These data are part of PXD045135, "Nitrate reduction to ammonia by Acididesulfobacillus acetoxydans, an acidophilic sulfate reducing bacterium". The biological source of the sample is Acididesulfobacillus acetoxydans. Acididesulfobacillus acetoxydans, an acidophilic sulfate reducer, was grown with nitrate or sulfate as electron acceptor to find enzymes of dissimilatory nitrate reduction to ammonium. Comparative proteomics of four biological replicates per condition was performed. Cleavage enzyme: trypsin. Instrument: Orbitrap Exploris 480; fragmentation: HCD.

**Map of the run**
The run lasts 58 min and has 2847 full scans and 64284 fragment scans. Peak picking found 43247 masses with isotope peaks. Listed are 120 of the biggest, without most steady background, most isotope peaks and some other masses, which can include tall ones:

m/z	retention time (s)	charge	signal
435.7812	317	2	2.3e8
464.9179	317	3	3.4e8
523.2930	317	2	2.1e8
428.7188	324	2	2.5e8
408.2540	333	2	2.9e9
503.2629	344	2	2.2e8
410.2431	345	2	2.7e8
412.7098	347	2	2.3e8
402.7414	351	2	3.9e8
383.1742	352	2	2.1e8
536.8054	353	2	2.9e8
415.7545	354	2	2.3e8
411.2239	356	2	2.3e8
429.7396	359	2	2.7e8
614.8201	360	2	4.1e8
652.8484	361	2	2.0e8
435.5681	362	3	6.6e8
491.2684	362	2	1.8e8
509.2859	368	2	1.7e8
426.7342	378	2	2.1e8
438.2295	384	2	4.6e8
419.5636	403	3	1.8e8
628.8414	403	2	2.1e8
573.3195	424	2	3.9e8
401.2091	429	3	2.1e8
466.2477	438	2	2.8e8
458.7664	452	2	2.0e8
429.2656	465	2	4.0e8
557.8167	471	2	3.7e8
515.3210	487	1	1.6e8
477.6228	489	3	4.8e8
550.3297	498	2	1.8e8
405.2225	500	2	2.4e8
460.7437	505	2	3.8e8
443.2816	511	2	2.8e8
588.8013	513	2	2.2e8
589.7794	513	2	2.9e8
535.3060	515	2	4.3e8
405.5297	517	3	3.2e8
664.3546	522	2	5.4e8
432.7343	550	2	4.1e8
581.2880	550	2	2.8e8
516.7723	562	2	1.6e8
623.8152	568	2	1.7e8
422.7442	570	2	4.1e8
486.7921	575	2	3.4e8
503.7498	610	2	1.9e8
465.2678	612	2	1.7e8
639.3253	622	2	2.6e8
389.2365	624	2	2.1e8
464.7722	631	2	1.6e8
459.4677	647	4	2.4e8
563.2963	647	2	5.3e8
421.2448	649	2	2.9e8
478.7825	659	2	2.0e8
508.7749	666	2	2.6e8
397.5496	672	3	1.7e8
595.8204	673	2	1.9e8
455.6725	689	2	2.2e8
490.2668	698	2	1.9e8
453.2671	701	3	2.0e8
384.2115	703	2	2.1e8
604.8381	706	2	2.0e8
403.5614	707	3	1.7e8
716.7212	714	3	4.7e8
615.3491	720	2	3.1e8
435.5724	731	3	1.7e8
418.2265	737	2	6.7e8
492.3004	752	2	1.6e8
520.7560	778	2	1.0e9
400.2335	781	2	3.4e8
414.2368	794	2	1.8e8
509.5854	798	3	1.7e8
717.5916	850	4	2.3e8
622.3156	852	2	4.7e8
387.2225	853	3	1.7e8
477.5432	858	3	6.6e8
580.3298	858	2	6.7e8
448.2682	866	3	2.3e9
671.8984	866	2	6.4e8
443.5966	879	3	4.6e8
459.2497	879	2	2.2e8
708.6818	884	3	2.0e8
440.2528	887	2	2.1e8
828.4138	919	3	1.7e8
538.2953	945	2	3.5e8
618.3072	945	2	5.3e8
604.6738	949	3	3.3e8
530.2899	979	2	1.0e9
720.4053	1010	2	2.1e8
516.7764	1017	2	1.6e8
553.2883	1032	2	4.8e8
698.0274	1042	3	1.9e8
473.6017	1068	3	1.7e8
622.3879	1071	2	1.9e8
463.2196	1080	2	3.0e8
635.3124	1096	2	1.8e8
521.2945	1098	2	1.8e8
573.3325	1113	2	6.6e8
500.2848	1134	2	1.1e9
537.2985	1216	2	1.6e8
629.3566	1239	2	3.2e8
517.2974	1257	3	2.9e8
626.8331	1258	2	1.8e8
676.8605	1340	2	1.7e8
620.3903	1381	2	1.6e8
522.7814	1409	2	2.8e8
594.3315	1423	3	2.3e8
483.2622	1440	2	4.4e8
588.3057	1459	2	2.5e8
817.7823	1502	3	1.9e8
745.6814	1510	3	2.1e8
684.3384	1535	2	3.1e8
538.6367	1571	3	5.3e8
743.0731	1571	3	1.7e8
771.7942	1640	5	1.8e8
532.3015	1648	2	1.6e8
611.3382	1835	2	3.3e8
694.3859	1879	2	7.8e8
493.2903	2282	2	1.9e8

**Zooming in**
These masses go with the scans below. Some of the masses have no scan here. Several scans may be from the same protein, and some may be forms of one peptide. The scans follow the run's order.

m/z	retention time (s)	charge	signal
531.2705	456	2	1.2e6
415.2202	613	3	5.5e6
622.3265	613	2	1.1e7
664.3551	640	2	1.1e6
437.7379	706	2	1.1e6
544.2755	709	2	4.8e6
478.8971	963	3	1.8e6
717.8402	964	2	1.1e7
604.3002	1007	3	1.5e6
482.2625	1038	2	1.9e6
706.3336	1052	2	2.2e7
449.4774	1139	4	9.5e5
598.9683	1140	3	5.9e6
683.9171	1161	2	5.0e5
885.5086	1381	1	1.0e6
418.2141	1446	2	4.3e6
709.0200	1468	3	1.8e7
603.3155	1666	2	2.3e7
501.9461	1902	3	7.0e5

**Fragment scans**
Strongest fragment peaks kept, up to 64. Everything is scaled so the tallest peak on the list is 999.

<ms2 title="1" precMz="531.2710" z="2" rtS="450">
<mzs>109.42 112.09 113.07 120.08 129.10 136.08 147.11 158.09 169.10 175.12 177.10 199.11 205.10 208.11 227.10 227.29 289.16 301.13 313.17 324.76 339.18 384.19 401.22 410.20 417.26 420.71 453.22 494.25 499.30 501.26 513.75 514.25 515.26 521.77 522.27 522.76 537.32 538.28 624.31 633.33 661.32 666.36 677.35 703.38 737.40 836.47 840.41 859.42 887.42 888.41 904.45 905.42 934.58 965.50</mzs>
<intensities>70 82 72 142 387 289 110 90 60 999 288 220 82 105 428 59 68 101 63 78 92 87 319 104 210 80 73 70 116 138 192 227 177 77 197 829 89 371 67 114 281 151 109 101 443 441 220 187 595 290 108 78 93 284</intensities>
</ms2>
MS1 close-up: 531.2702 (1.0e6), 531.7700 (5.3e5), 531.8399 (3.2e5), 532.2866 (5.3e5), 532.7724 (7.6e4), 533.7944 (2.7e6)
Best candidate: GFYRHPER
Estimated probability: 90%
Fragment matches:
175.12  y1 +R
401.22  y3 +PE
538.28  y4 +H
205.10  b2 +GF
661.32  b5 +YRH
887.42  b7 +PE
158.09  y1-NH3
384.19  y3-NH3
677.35  y5-NH3
339.18  y5-NH3^2+
840.41  y6-NH3
420.71  y6-NH3^2+
177.10  a2
633.33  a5
859.42  a7
522.76  precursor-NH3^2+
199.11  int(PE-CO)
227.10  int(PE)
112.09  imm. R-NH3
120.08  imm. F
136.08  imm. Y

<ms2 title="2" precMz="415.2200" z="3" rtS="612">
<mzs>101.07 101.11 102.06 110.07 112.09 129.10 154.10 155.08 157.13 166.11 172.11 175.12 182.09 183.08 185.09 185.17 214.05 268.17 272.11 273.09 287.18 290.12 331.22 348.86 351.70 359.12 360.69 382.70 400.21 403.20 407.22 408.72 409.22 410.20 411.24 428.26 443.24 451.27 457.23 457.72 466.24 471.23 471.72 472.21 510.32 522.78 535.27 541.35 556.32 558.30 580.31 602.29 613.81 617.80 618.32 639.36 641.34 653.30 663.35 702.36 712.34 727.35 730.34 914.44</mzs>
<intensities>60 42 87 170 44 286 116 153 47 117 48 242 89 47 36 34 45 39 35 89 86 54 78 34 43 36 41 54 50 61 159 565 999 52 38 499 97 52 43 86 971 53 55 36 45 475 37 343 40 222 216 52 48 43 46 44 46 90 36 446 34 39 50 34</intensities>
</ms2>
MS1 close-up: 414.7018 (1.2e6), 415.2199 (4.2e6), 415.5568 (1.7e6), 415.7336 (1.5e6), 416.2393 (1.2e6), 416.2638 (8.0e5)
Best candidate: QAIDNEIERR
Estimated probability: 99%
Fragment matches:
175.12  y1 +R
331.22  y2 +R
166.11  y2^2+
287.18  y4^2+ +IE
351.70  y5^2+ +E
408.72  y6^2+ +N
466.24  y7^2+ +D
522.78  y8^2+ +I
348.86  y8^3+
558.30  y9^2+ +A
535.27  b9^2+
443.24  y3-NH3
556.32  y4-NH3
400.21  y6-NH3^2+
914.44  y7-NH3
457.23  y7-H2O^2+
457.72  y7-NH3^2+
182.09  b2-H2O
183.08  b2-NH3
410.20  b4-H2O
101.07  a1
172.11  a2
409.22  precursor-H2O^3+
359.12  int(DNE)
102.06  imm. E
112.09  imm. R-NH3

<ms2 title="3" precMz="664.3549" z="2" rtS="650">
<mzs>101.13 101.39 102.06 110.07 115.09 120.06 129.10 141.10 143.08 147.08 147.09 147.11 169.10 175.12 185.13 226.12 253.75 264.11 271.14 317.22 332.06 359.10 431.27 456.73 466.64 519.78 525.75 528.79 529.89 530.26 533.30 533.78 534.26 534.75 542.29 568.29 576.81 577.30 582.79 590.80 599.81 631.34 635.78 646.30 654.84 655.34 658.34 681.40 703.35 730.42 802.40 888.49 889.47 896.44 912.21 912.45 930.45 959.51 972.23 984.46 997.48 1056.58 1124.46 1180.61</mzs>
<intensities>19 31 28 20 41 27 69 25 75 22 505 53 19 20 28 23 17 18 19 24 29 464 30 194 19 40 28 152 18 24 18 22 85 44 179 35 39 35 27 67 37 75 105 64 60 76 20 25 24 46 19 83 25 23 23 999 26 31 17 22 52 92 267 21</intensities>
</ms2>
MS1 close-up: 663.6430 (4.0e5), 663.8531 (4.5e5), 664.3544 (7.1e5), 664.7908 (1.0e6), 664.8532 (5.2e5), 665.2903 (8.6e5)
Best candidate: AAEPAGTVGAGVEAK
Estimated probability: 90%
Alternative assignments: KDMRDHLNGIK as its M+1 isotope - 5%
Fragment matches, assuming the first:
147.11  y1 +K
631.34  y7
730.42  y8 +V
888.49  y10 +GT
959.51  y11 +A
1056.58  y12 +P
528.79  y12^2+
143.08  b2 +AA
129.10  y1-H2O
519.78  y12-H2O^2+
115.09  a2
655.34  precursor-H2O^2+
102.06  imm. E

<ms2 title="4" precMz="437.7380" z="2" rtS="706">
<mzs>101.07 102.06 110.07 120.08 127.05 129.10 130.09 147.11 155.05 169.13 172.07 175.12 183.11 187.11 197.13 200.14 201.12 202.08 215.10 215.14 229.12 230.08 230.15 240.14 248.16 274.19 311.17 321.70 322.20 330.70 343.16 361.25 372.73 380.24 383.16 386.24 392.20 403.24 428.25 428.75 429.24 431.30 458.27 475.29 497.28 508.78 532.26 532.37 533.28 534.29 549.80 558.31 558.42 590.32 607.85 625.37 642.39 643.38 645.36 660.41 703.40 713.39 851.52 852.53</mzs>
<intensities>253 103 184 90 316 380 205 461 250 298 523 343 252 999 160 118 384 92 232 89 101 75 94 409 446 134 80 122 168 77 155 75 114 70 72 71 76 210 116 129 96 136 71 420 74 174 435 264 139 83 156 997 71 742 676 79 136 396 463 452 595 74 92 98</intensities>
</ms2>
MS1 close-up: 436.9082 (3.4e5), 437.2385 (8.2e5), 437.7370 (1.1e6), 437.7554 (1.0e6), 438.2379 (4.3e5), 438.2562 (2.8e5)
Best candidate: GNLDNLTK
Estimated probability: 99%
Fragment matches:
147.11  y1 +K
248.16  y2 +T
361.25  y3 +L
475.29  y4 +N
590.32  y5 +D
703.40  y6 +L
172.07  b2 +GN
129.10  y1-H2O
130.09  y1-NH3
230.15  y2-H2O
458.27  y4-NH3
155.05  b2-NH3
383.16  b4-NH3
343.16  int(NLD)

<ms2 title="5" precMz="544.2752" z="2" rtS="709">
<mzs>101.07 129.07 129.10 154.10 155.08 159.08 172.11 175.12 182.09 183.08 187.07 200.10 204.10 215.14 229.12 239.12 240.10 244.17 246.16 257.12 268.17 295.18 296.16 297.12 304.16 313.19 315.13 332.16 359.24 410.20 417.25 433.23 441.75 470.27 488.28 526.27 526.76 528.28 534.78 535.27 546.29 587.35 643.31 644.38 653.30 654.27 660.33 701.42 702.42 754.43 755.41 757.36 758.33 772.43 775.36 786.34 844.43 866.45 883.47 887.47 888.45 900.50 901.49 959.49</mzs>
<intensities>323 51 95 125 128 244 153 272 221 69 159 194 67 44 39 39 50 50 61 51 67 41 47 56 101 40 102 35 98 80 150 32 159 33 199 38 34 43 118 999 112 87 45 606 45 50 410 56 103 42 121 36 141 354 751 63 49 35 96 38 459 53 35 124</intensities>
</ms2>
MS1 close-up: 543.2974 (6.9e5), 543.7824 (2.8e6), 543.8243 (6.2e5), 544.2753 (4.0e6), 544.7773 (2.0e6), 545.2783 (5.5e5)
Best candidate: QAIDNEIER
Estimated probability: 99%
Fragment matches:
175.12  y1 +R
304.16  y2 +E
417.25  y3 +I
546.29  y4 +E
660.33  y5 +N
775.36  y6 +D
888.45  y7 +I
959.49  y8 +A
200.10  b2 +QA
313.19  b3 +I
528.28  y4-H2O
643.31  y5-NH3
757.36  y6-H2O
758.33  y6-NH3
182.09  b2-H2O
183.08  b2-NH3
295.18  b3-H2O
296.16  b3-NH3
410.20  b4-H2O
653.30  b6-H2O
654.27  b6-NH3
101.07  a1
172.11  a2
535.27  precursor-H2O^2+
229.12  int(ID)

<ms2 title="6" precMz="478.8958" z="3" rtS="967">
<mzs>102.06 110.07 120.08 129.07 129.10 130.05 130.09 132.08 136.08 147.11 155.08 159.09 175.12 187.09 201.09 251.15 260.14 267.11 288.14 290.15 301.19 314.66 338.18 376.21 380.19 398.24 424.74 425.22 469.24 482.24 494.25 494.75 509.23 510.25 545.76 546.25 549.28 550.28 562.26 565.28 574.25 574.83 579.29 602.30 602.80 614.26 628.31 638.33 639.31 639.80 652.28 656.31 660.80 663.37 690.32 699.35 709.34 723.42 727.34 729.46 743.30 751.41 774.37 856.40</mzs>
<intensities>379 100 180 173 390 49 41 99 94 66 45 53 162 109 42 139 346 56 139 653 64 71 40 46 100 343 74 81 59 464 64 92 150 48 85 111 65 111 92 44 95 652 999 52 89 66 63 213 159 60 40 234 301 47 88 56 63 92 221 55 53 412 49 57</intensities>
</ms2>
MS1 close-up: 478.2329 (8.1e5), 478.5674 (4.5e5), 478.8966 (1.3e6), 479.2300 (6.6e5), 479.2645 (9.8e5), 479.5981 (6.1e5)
Best candidate: IHEEFAEPGSYR
Estimated probability: 99%
Fragment matches:
175.12  y1 +R
338.18  y2 +Y
425.22  y3 +S
482.24  y4 +G
579.29  y5 +P
290.15  y5^2+
251.15  b2 +IH
509.23  b4 +EE
656.31  b5 +F
727.34  b6 +A
690.32  y6-H2O
709.34  b6-H2O
628.31  a5
699.35  a6
155.08  int(PG)
201.09  int(AE)
267.11  int(HE)
102.06  imm. E
110.07  imm. H
120.08  imm. F
136.08  imm. Y

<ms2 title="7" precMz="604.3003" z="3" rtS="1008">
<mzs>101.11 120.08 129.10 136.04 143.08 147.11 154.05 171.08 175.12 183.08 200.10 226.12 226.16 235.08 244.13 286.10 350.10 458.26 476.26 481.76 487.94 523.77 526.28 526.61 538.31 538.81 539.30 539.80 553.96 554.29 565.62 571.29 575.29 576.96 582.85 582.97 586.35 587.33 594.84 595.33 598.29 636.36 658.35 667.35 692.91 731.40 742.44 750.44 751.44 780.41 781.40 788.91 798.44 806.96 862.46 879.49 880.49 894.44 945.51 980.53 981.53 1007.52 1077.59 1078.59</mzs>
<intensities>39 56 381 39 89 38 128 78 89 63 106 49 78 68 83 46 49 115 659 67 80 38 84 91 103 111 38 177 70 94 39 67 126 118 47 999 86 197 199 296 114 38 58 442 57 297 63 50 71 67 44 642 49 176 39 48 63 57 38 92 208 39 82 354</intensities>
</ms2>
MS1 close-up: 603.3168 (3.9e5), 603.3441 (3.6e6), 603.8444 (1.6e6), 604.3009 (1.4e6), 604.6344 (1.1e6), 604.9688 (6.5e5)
Best candidate: SM(ox)DKEELFQERLNR
Estimated probability: 90%
Fragment matches:
175.12  y1 +R
481.76  y7^2+
538.31  y8^2+ +L
667.35  y10^2+ +EE
731.40  y11^2+ +K
487.94  y11^3+
788.91  y12^2+ +D
526.28  y12^3+
575.29  y13^3+ +M(ox)
235.08  b2 +SM(ox)
350.10  b3 +D
798.44  y6-NH3
945.51  y7-NH3
658.35  y10-H2O^2+
780.41  y12-NH3^2+
171.08  b2-CH4SO
286.10  b3-CH4SO
582.97  precursor-CH4SO^3+
598.29  precursor-H2O^3+
101.11  imm. K
120.08  imm. F
538.81  y8^2+ isotope

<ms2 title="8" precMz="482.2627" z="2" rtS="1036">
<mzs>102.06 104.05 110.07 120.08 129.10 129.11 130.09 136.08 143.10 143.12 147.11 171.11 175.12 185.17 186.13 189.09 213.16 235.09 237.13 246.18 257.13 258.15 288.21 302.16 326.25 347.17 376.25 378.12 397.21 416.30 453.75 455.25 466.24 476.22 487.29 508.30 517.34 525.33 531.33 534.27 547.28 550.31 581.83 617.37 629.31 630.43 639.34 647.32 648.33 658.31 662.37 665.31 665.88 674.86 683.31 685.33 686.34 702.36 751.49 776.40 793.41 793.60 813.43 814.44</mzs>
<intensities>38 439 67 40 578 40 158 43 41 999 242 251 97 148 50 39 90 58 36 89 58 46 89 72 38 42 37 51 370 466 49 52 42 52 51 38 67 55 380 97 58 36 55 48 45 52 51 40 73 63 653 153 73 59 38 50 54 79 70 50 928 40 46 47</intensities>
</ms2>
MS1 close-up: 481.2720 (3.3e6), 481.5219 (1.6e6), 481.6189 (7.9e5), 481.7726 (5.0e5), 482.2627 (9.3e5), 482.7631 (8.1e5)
Best candidate: GIMMDLRK
Estimated probability: 99%
Fragment matches:
147.11  y1 +K
416.30  y3 +LR
531.33  y4 +D
662.37  y5 +M
793.41  y6 +M
397.21  y6^2+
453.75  y7^2+ +I
171.11  b2 +GI
302.16  b3 +M
129.10  y1-H2O
130.09  y1-NH3
143.12  a2
378.12  int(MMD)
104.05  imm. M
129.11  imm. R
Looks chimeric with: IDRENGKISLGLK (3+, m/z 481.62): y5 517.34, y6 630.43, b6 685.33, b7 813.43

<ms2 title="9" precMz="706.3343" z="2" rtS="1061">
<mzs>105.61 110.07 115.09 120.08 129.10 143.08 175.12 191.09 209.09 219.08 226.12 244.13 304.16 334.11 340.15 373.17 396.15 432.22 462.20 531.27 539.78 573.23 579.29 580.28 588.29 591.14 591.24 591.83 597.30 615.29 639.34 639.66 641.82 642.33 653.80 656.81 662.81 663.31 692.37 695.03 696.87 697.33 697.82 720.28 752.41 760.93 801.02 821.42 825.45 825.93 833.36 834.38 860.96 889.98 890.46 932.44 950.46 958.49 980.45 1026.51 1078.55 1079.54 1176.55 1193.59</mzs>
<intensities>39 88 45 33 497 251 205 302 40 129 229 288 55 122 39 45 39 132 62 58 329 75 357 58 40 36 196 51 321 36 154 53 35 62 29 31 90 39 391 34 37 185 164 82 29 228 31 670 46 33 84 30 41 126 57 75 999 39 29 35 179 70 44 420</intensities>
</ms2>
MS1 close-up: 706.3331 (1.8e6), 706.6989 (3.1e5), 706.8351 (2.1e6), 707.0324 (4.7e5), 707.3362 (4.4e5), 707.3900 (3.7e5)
Best candidate: SMDKEELFQER
Estimated probability: 99%
Fragment matches:
175.12  y1 +R
304.16  y2 +E
432.22  y3 +Q
579.29  y4 +F
692.37  y5 +L
821.42  y6 +E
950.46  y7 +E
1078.55  y8 +K
539.78  y8^2+
1193.59  y9 +D
597.30  y9^2+
662.81  y10^2+ +M
219.08  b2 +SM
334.11  b3 +D
462.20  b4 +K
591.24  b5 +E
720.28  b6 +E
980.45  b8 +LF
932.44  y7-H2O
531.27  y8-NH3^2+
1176.55  y9-NH3
588.29  y9-H2O^2+
653.80  y10-H2O^2+
573.23  b5-H2O
191.09  a2
697.33  precursor-H2O^2+
697.82  precursor-NH3^2+
244.13  int(DK)
373.17  int(DKE)
120.08  imm. F

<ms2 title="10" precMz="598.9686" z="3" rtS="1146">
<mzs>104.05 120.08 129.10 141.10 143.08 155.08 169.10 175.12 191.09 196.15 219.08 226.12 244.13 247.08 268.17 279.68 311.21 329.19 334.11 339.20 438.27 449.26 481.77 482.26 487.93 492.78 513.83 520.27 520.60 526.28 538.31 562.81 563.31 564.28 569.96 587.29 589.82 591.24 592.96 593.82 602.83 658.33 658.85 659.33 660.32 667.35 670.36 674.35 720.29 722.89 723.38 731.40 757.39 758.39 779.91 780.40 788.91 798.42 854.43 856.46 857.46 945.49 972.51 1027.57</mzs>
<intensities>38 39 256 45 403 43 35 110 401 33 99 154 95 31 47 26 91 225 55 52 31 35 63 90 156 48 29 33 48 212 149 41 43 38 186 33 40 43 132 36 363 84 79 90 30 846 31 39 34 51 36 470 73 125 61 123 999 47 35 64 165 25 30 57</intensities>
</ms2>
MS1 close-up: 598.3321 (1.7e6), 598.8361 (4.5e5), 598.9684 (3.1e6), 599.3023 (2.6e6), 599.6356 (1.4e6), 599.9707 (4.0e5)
Relative to scan 7, the neutral mass is about 16.00 Da lighter. Shared peaks include that scan's y1, y7^2+, y8^2+, y10^2+, y11^2+, y11^3+, y12^2+ and y12^3+. Moved by the same mass, divided by the ion's charge: scan 7's b2 to 219.08, b3 to 334.11, y13^3+ to 569.96.
Best candidate: SMDKEELFQERLNR
Estimated probability: 99%
Fragment matches:
175.12  y1 +R
279.68  y4^2+ +RLN
481.77  y7^2+ +FQE
538.31  y8^2+ +L
602.83  y9^2+ +E
667.35  y10^2+ +E
731.40  y11^2+ +K
487.93  y11^3+
788.91  y12^2+ +D
526.28  y12^3+
854.43  y13^2+ +M
569.96  y13^3+
219.08  b2 +SM
334.11  b3 +D
591.24  b5 +KE
720.29  b6 +E
670.36  y5-NH3
798.42  y6-NH3
945.49  y7-NH3
593.82  y9-H2O^2+
722.89  y11-NH3^2+
779.91  y12-H2O^2+
780.40  y12-NH3^2+
191.09  a2
592.96  precursor-H2O^3+
244.13  int(DK)
247.08  int(MD)
104.05  imm. M
120.08  imm. F
Looks chimeric with: APGIVVVDDPGR (2+, m/z 597.83): b2 169.10, b3 226.12, y3 329.19, b4 339.20, b5 438.27, y7 757.39

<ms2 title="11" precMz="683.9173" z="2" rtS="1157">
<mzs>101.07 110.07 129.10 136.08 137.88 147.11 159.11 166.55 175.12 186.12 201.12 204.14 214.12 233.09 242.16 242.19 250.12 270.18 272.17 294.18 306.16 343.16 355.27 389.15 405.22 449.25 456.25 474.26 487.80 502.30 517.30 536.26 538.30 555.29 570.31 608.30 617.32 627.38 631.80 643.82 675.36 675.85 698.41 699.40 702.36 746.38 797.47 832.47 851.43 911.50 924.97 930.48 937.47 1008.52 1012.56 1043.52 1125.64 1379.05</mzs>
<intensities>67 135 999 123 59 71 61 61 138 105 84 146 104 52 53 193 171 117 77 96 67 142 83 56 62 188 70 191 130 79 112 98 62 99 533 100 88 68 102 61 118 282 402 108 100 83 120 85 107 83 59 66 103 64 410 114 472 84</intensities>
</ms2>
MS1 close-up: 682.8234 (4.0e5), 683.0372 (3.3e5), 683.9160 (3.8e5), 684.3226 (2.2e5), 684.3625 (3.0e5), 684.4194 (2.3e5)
Best candidate: IKITNVPAHVFK
Estimated probability: 99%
Fragment matches:
147.11  y1 +K
294.18  y2 +F
698.41  y6
797.47  y7 +V
911.50  y8 +N
456.25  y8^2+
1012.56  y9 +T
1125.64  y10 +I
627.38  y11^2+ +K
242.19  b2 +IK
355.27  b3 +I
487.80  b9^2+
129.10  y1-H2O
306.16  int(PAH)
405.22  int(VPAH)
110.07  imm. H

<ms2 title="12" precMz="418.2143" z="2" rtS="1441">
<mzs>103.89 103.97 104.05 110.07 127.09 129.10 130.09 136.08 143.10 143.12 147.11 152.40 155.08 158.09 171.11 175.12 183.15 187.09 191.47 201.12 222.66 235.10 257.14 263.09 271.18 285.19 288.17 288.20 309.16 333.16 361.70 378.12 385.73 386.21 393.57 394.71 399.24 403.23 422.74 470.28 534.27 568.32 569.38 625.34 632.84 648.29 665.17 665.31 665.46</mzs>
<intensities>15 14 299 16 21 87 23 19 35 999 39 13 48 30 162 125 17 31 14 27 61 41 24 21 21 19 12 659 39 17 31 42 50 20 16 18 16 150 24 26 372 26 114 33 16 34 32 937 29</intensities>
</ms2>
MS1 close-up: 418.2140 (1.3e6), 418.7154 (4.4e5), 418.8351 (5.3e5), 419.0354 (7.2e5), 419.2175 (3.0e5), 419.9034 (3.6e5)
Relative to scan 8, the neutral mass is about 128.10 Da lighter. The peaks in common include scan 8's b2. Shifted by that mass, divided by the ion's charge: that scan's y3 to 288.20 (y2 here), y4 to 403.23 (y3 here), y5 to 534.27 (y4 here), y6 to 665.31 (y5 here), y6^2+ to 333.16 (y5^2+ here).
Best candidate: GIMMDLR
Estimated probability: 99%
Fragment matches:
175.12  y1 +R
288.20  y2 +L
403.23  y3 +D
534.27  y4 +M
665.31  y5 +M
333.16  y5^2+
171.11  b2 +GI
158.09  y1-NH3
271.18  y2-NH3
386.21  y3-NH3
648.29  y5-NH3
143.12  a2
235.10  int(MM-CO)
263.09  int(MM)
378.12  int(MMD)
104.05  imm. M

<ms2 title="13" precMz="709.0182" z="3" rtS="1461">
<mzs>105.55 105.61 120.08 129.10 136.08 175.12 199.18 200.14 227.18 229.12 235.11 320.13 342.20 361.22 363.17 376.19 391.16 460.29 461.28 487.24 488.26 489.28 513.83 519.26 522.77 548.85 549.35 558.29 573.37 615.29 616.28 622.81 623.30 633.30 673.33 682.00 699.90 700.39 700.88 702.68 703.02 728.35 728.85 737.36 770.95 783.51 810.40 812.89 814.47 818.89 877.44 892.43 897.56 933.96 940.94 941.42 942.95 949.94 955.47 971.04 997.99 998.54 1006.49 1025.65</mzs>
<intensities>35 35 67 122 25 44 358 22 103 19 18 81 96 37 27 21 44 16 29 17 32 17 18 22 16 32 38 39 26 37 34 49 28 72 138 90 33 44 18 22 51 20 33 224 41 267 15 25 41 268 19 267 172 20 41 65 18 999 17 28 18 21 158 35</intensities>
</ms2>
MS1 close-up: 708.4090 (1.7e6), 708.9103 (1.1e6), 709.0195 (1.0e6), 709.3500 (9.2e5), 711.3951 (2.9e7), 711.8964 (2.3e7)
Best candidate: IIDFYQTEAAAREEGRGAQ
Estimated probability: 99%
Fragment matches:
488.26  y5
487.24  y9^2+
522.77  y10^2+ +A
558.29  y11^2+ +A
622.81  y12^2+ +E
673.33  y13^2+ +T
737.36  y14^2+ +Q
818.89  y15^2+ +Y
892.43  y16^2+ +F
949.94  y17^2+ +D
1006.49  y18^2+ +I
227.18  b2 +II
342.20  b3 +D
489.28  b4 +F
955.47  y9-H2O
728.35  y14-H2O^2+
728.85  y14-NH3^2+
940.94  y17-H2O^2+
941.42  y17-NH3^2+
810.40  b14-H2O^2+
199.18  a2
703.02  precursor-H2O^3+
229.12  int(ID)
376.19  int(IDF)
120.08  imm. F
136.08  imm. Y

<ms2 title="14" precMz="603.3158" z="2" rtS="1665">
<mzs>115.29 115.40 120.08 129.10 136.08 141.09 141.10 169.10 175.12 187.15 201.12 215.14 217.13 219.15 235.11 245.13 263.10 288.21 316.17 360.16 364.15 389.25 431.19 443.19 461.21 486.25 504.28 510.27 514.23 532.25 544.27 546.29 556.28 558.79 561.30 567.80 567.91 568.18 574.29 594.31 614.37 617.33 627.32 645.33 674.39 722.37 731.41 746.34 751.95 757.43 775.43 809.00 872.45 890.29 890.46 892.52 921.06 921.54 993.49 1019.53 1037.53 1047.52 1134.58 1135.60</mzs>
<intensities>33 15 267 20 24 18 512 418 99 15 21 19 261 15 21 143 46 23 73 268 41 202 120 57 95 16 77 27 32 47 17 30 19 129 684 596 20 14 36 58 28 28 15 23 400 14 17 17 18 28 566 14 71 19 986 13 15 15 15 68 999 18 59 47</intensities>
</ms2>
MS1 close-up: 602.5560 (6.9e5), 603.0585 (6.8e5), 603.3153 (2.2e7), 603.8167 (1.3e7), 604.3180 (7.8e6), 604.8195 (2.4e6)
Best candidate: APFDTLGDTLR
Estimated probability: 99%
Fragment matches:
175.12  y1 +R
288.21  y2 +L
389.25  y3 +T
504.28  y4 +D
561.30  y5 +G
674.39  y6 +L
775.43  y7 +T
890.46  y8 +D
1037.53  y9 +F
1134.58  y10 +P
567.80  y10^2+
169.10  b2 +AP
316.17  b3 +F
431.19  b4 +D
532.25  b5 +T
645.33  b6 +L
544.27  y5-NH3
757.43  y7-H2O
872.45  y8-H2O
1019.53  y9-H2O
510.27  y9-H2O^2+
558.79  y10-H2O^2+
514.23  b5-H2O
627.32  b6-H2O
141.10  a2
617.33  a6
594.31  precursor-H2O^2+
187.15  int(TL-CO)
215.14  int(TL)
217.13  int(PF-CO)
235.11  int(FD-CO)
245.13  int(PF)
263.10  int(FD)
360.16  int(PFD)
364.15  int(FDT)
461.21  int(PFDT)
574.29  int(PFDTL)
120.08  imm. F

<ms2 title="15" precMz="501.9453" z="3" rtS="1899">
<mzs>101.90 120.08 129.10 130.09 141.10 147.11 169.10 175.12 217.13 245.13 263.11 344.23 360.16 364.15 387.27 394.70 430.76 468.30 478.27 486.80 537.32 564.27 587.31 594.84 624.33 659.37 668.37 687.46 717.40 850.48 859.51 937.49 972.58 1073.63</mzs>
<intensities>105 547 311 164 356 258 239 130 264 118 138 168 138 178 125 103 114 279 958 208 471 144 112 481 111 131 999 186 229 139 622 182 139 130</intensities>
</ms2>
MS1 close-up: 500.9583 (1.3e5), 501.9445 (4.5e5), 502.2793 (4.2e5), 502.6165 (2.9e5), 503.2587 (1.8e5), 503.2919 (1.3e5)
Against scan 14, the neutral mass is about 298.20 Da heavier. Shared peaks include scan 14's b2. Moved by the same mass: that scan's y3 to 687.46 (y6 here), y5 to 859.51 (y8 here), y6 to 972.58 (y9 here), y7 to 1073.63 (y10 here).
Best candidate: APFDTLGDTLRGLK
Estimated probability: 99%
Fragment matches:
147.11  y1 +K
687.46  y6
344.23  y6^2+
859.51  y8 +GD
972.58  y9 +L
486.80  y9^2+
1073.63  y10 +T
537.32  y10^2+
594.84  y11^2+ +D
668.37  y12^2+ +F
478.27  y13^3+ +P
169.10  b2 +AP
129.10  y1-H2O
130.09  y1-NH3
659.37  y12-H2O^2+
141.10  a2
217.13  int(PF-CO)
245.13  int(PF)
263.11  int(FD)
360.16  int(PFD)
364.15  int(FDT)
120.08  imm. F

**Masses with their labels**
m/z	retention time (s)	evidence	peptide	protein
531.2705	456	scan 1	GFYRHPER	Uncharacterized protein (A0A8S0Y2N3)
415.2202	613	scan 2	QAIDNEIERR	Anti-sigma F factor antagonist (A0A8S0WPQ1)
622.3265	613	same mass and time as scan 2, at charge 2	QAIDNEIERR	Anti-sigma F factor antagonist (A0A8S0WPQ1)
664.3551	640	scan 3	AAEPAGTVGAGVEAK	DNA-directed DNA polymerase (A0A8S0Y1R6)
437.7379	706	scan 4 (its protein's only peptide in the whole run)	GNLDNLTK	Flagellar hook-associated protein 1 (A0A8S0W5I5) (rests on one peptide)
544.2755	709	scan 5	QAIDNEIER	Anti-sigma F factor antagonist (A0A8S0WPQ1)
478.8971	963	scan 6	IHEEFAEPGSYR	Uroporphyrinogen decarboxylase (A0A8S0XW31)
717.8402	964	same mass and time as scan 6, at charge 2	IHEEFAEPGSYR	Uroporphyrinogen decarboxylase (A0A8S0XW31)
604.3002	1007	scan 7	SM(ox)DKEELFQERLNR	Uroporphyrinogen decarboxylase (A0A8S0XW31)
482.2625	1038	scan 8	GIMMDLRK	Uroporphyrinogen decarboxylase (A0A8S0XW31)
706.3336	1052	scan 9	SMDKEELFQER	Uroporphyrinogen decarboxylase (A0A8S0XW31)
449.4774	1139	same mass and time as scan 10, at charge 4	SMDKEELFQERLNR	Uroporphyrinogen decarboxylase (A0A8S0XW31)
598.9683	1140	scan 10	SMDKEELFQERLNR	Uroporphyrinogen decarboxylase (A0A8S0XW31)
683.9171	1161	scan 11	IKITNVPAHVFK	Anti-sigma F factor antagonist (A0A8S0WPQ1)
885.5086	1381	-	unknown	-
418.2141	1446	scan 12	GIMMDLR	Uroporphyrinogen decarboxylase (A0A8S0XW31)
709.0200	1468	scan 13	IIDFYQTEAAAREEGRGAQ	Anti-sigma F factor antagonist (A0A8S0WPQ1)
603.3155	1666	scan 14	APFDTLGDTLR	Uroporphyrinogen decarboxylase (A0A8S0XW31)
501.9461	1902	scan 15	APFDTLGDTLRGLK	Uroporphyrinogen decarboxylase (A0A8S0XW31)

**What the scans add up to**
- Scans 2, 5, 11 and 13: 4 peptides of Anti-sigma F factor antagonist (DEACI_2548, A0A8S0WPQ1). These scans cover residues 46-55, 92-103 and 113-131 of its 131 residues.
- Scans 6, 7, 8, 9, 10, 12, 14 and 15: 7 peptides of Uroporphyrinogen decarboxylase (DEACI_1430, A0A8S0XW31). These scans cover residues 2-15, 137-148 and 190-211 of its 391 residues.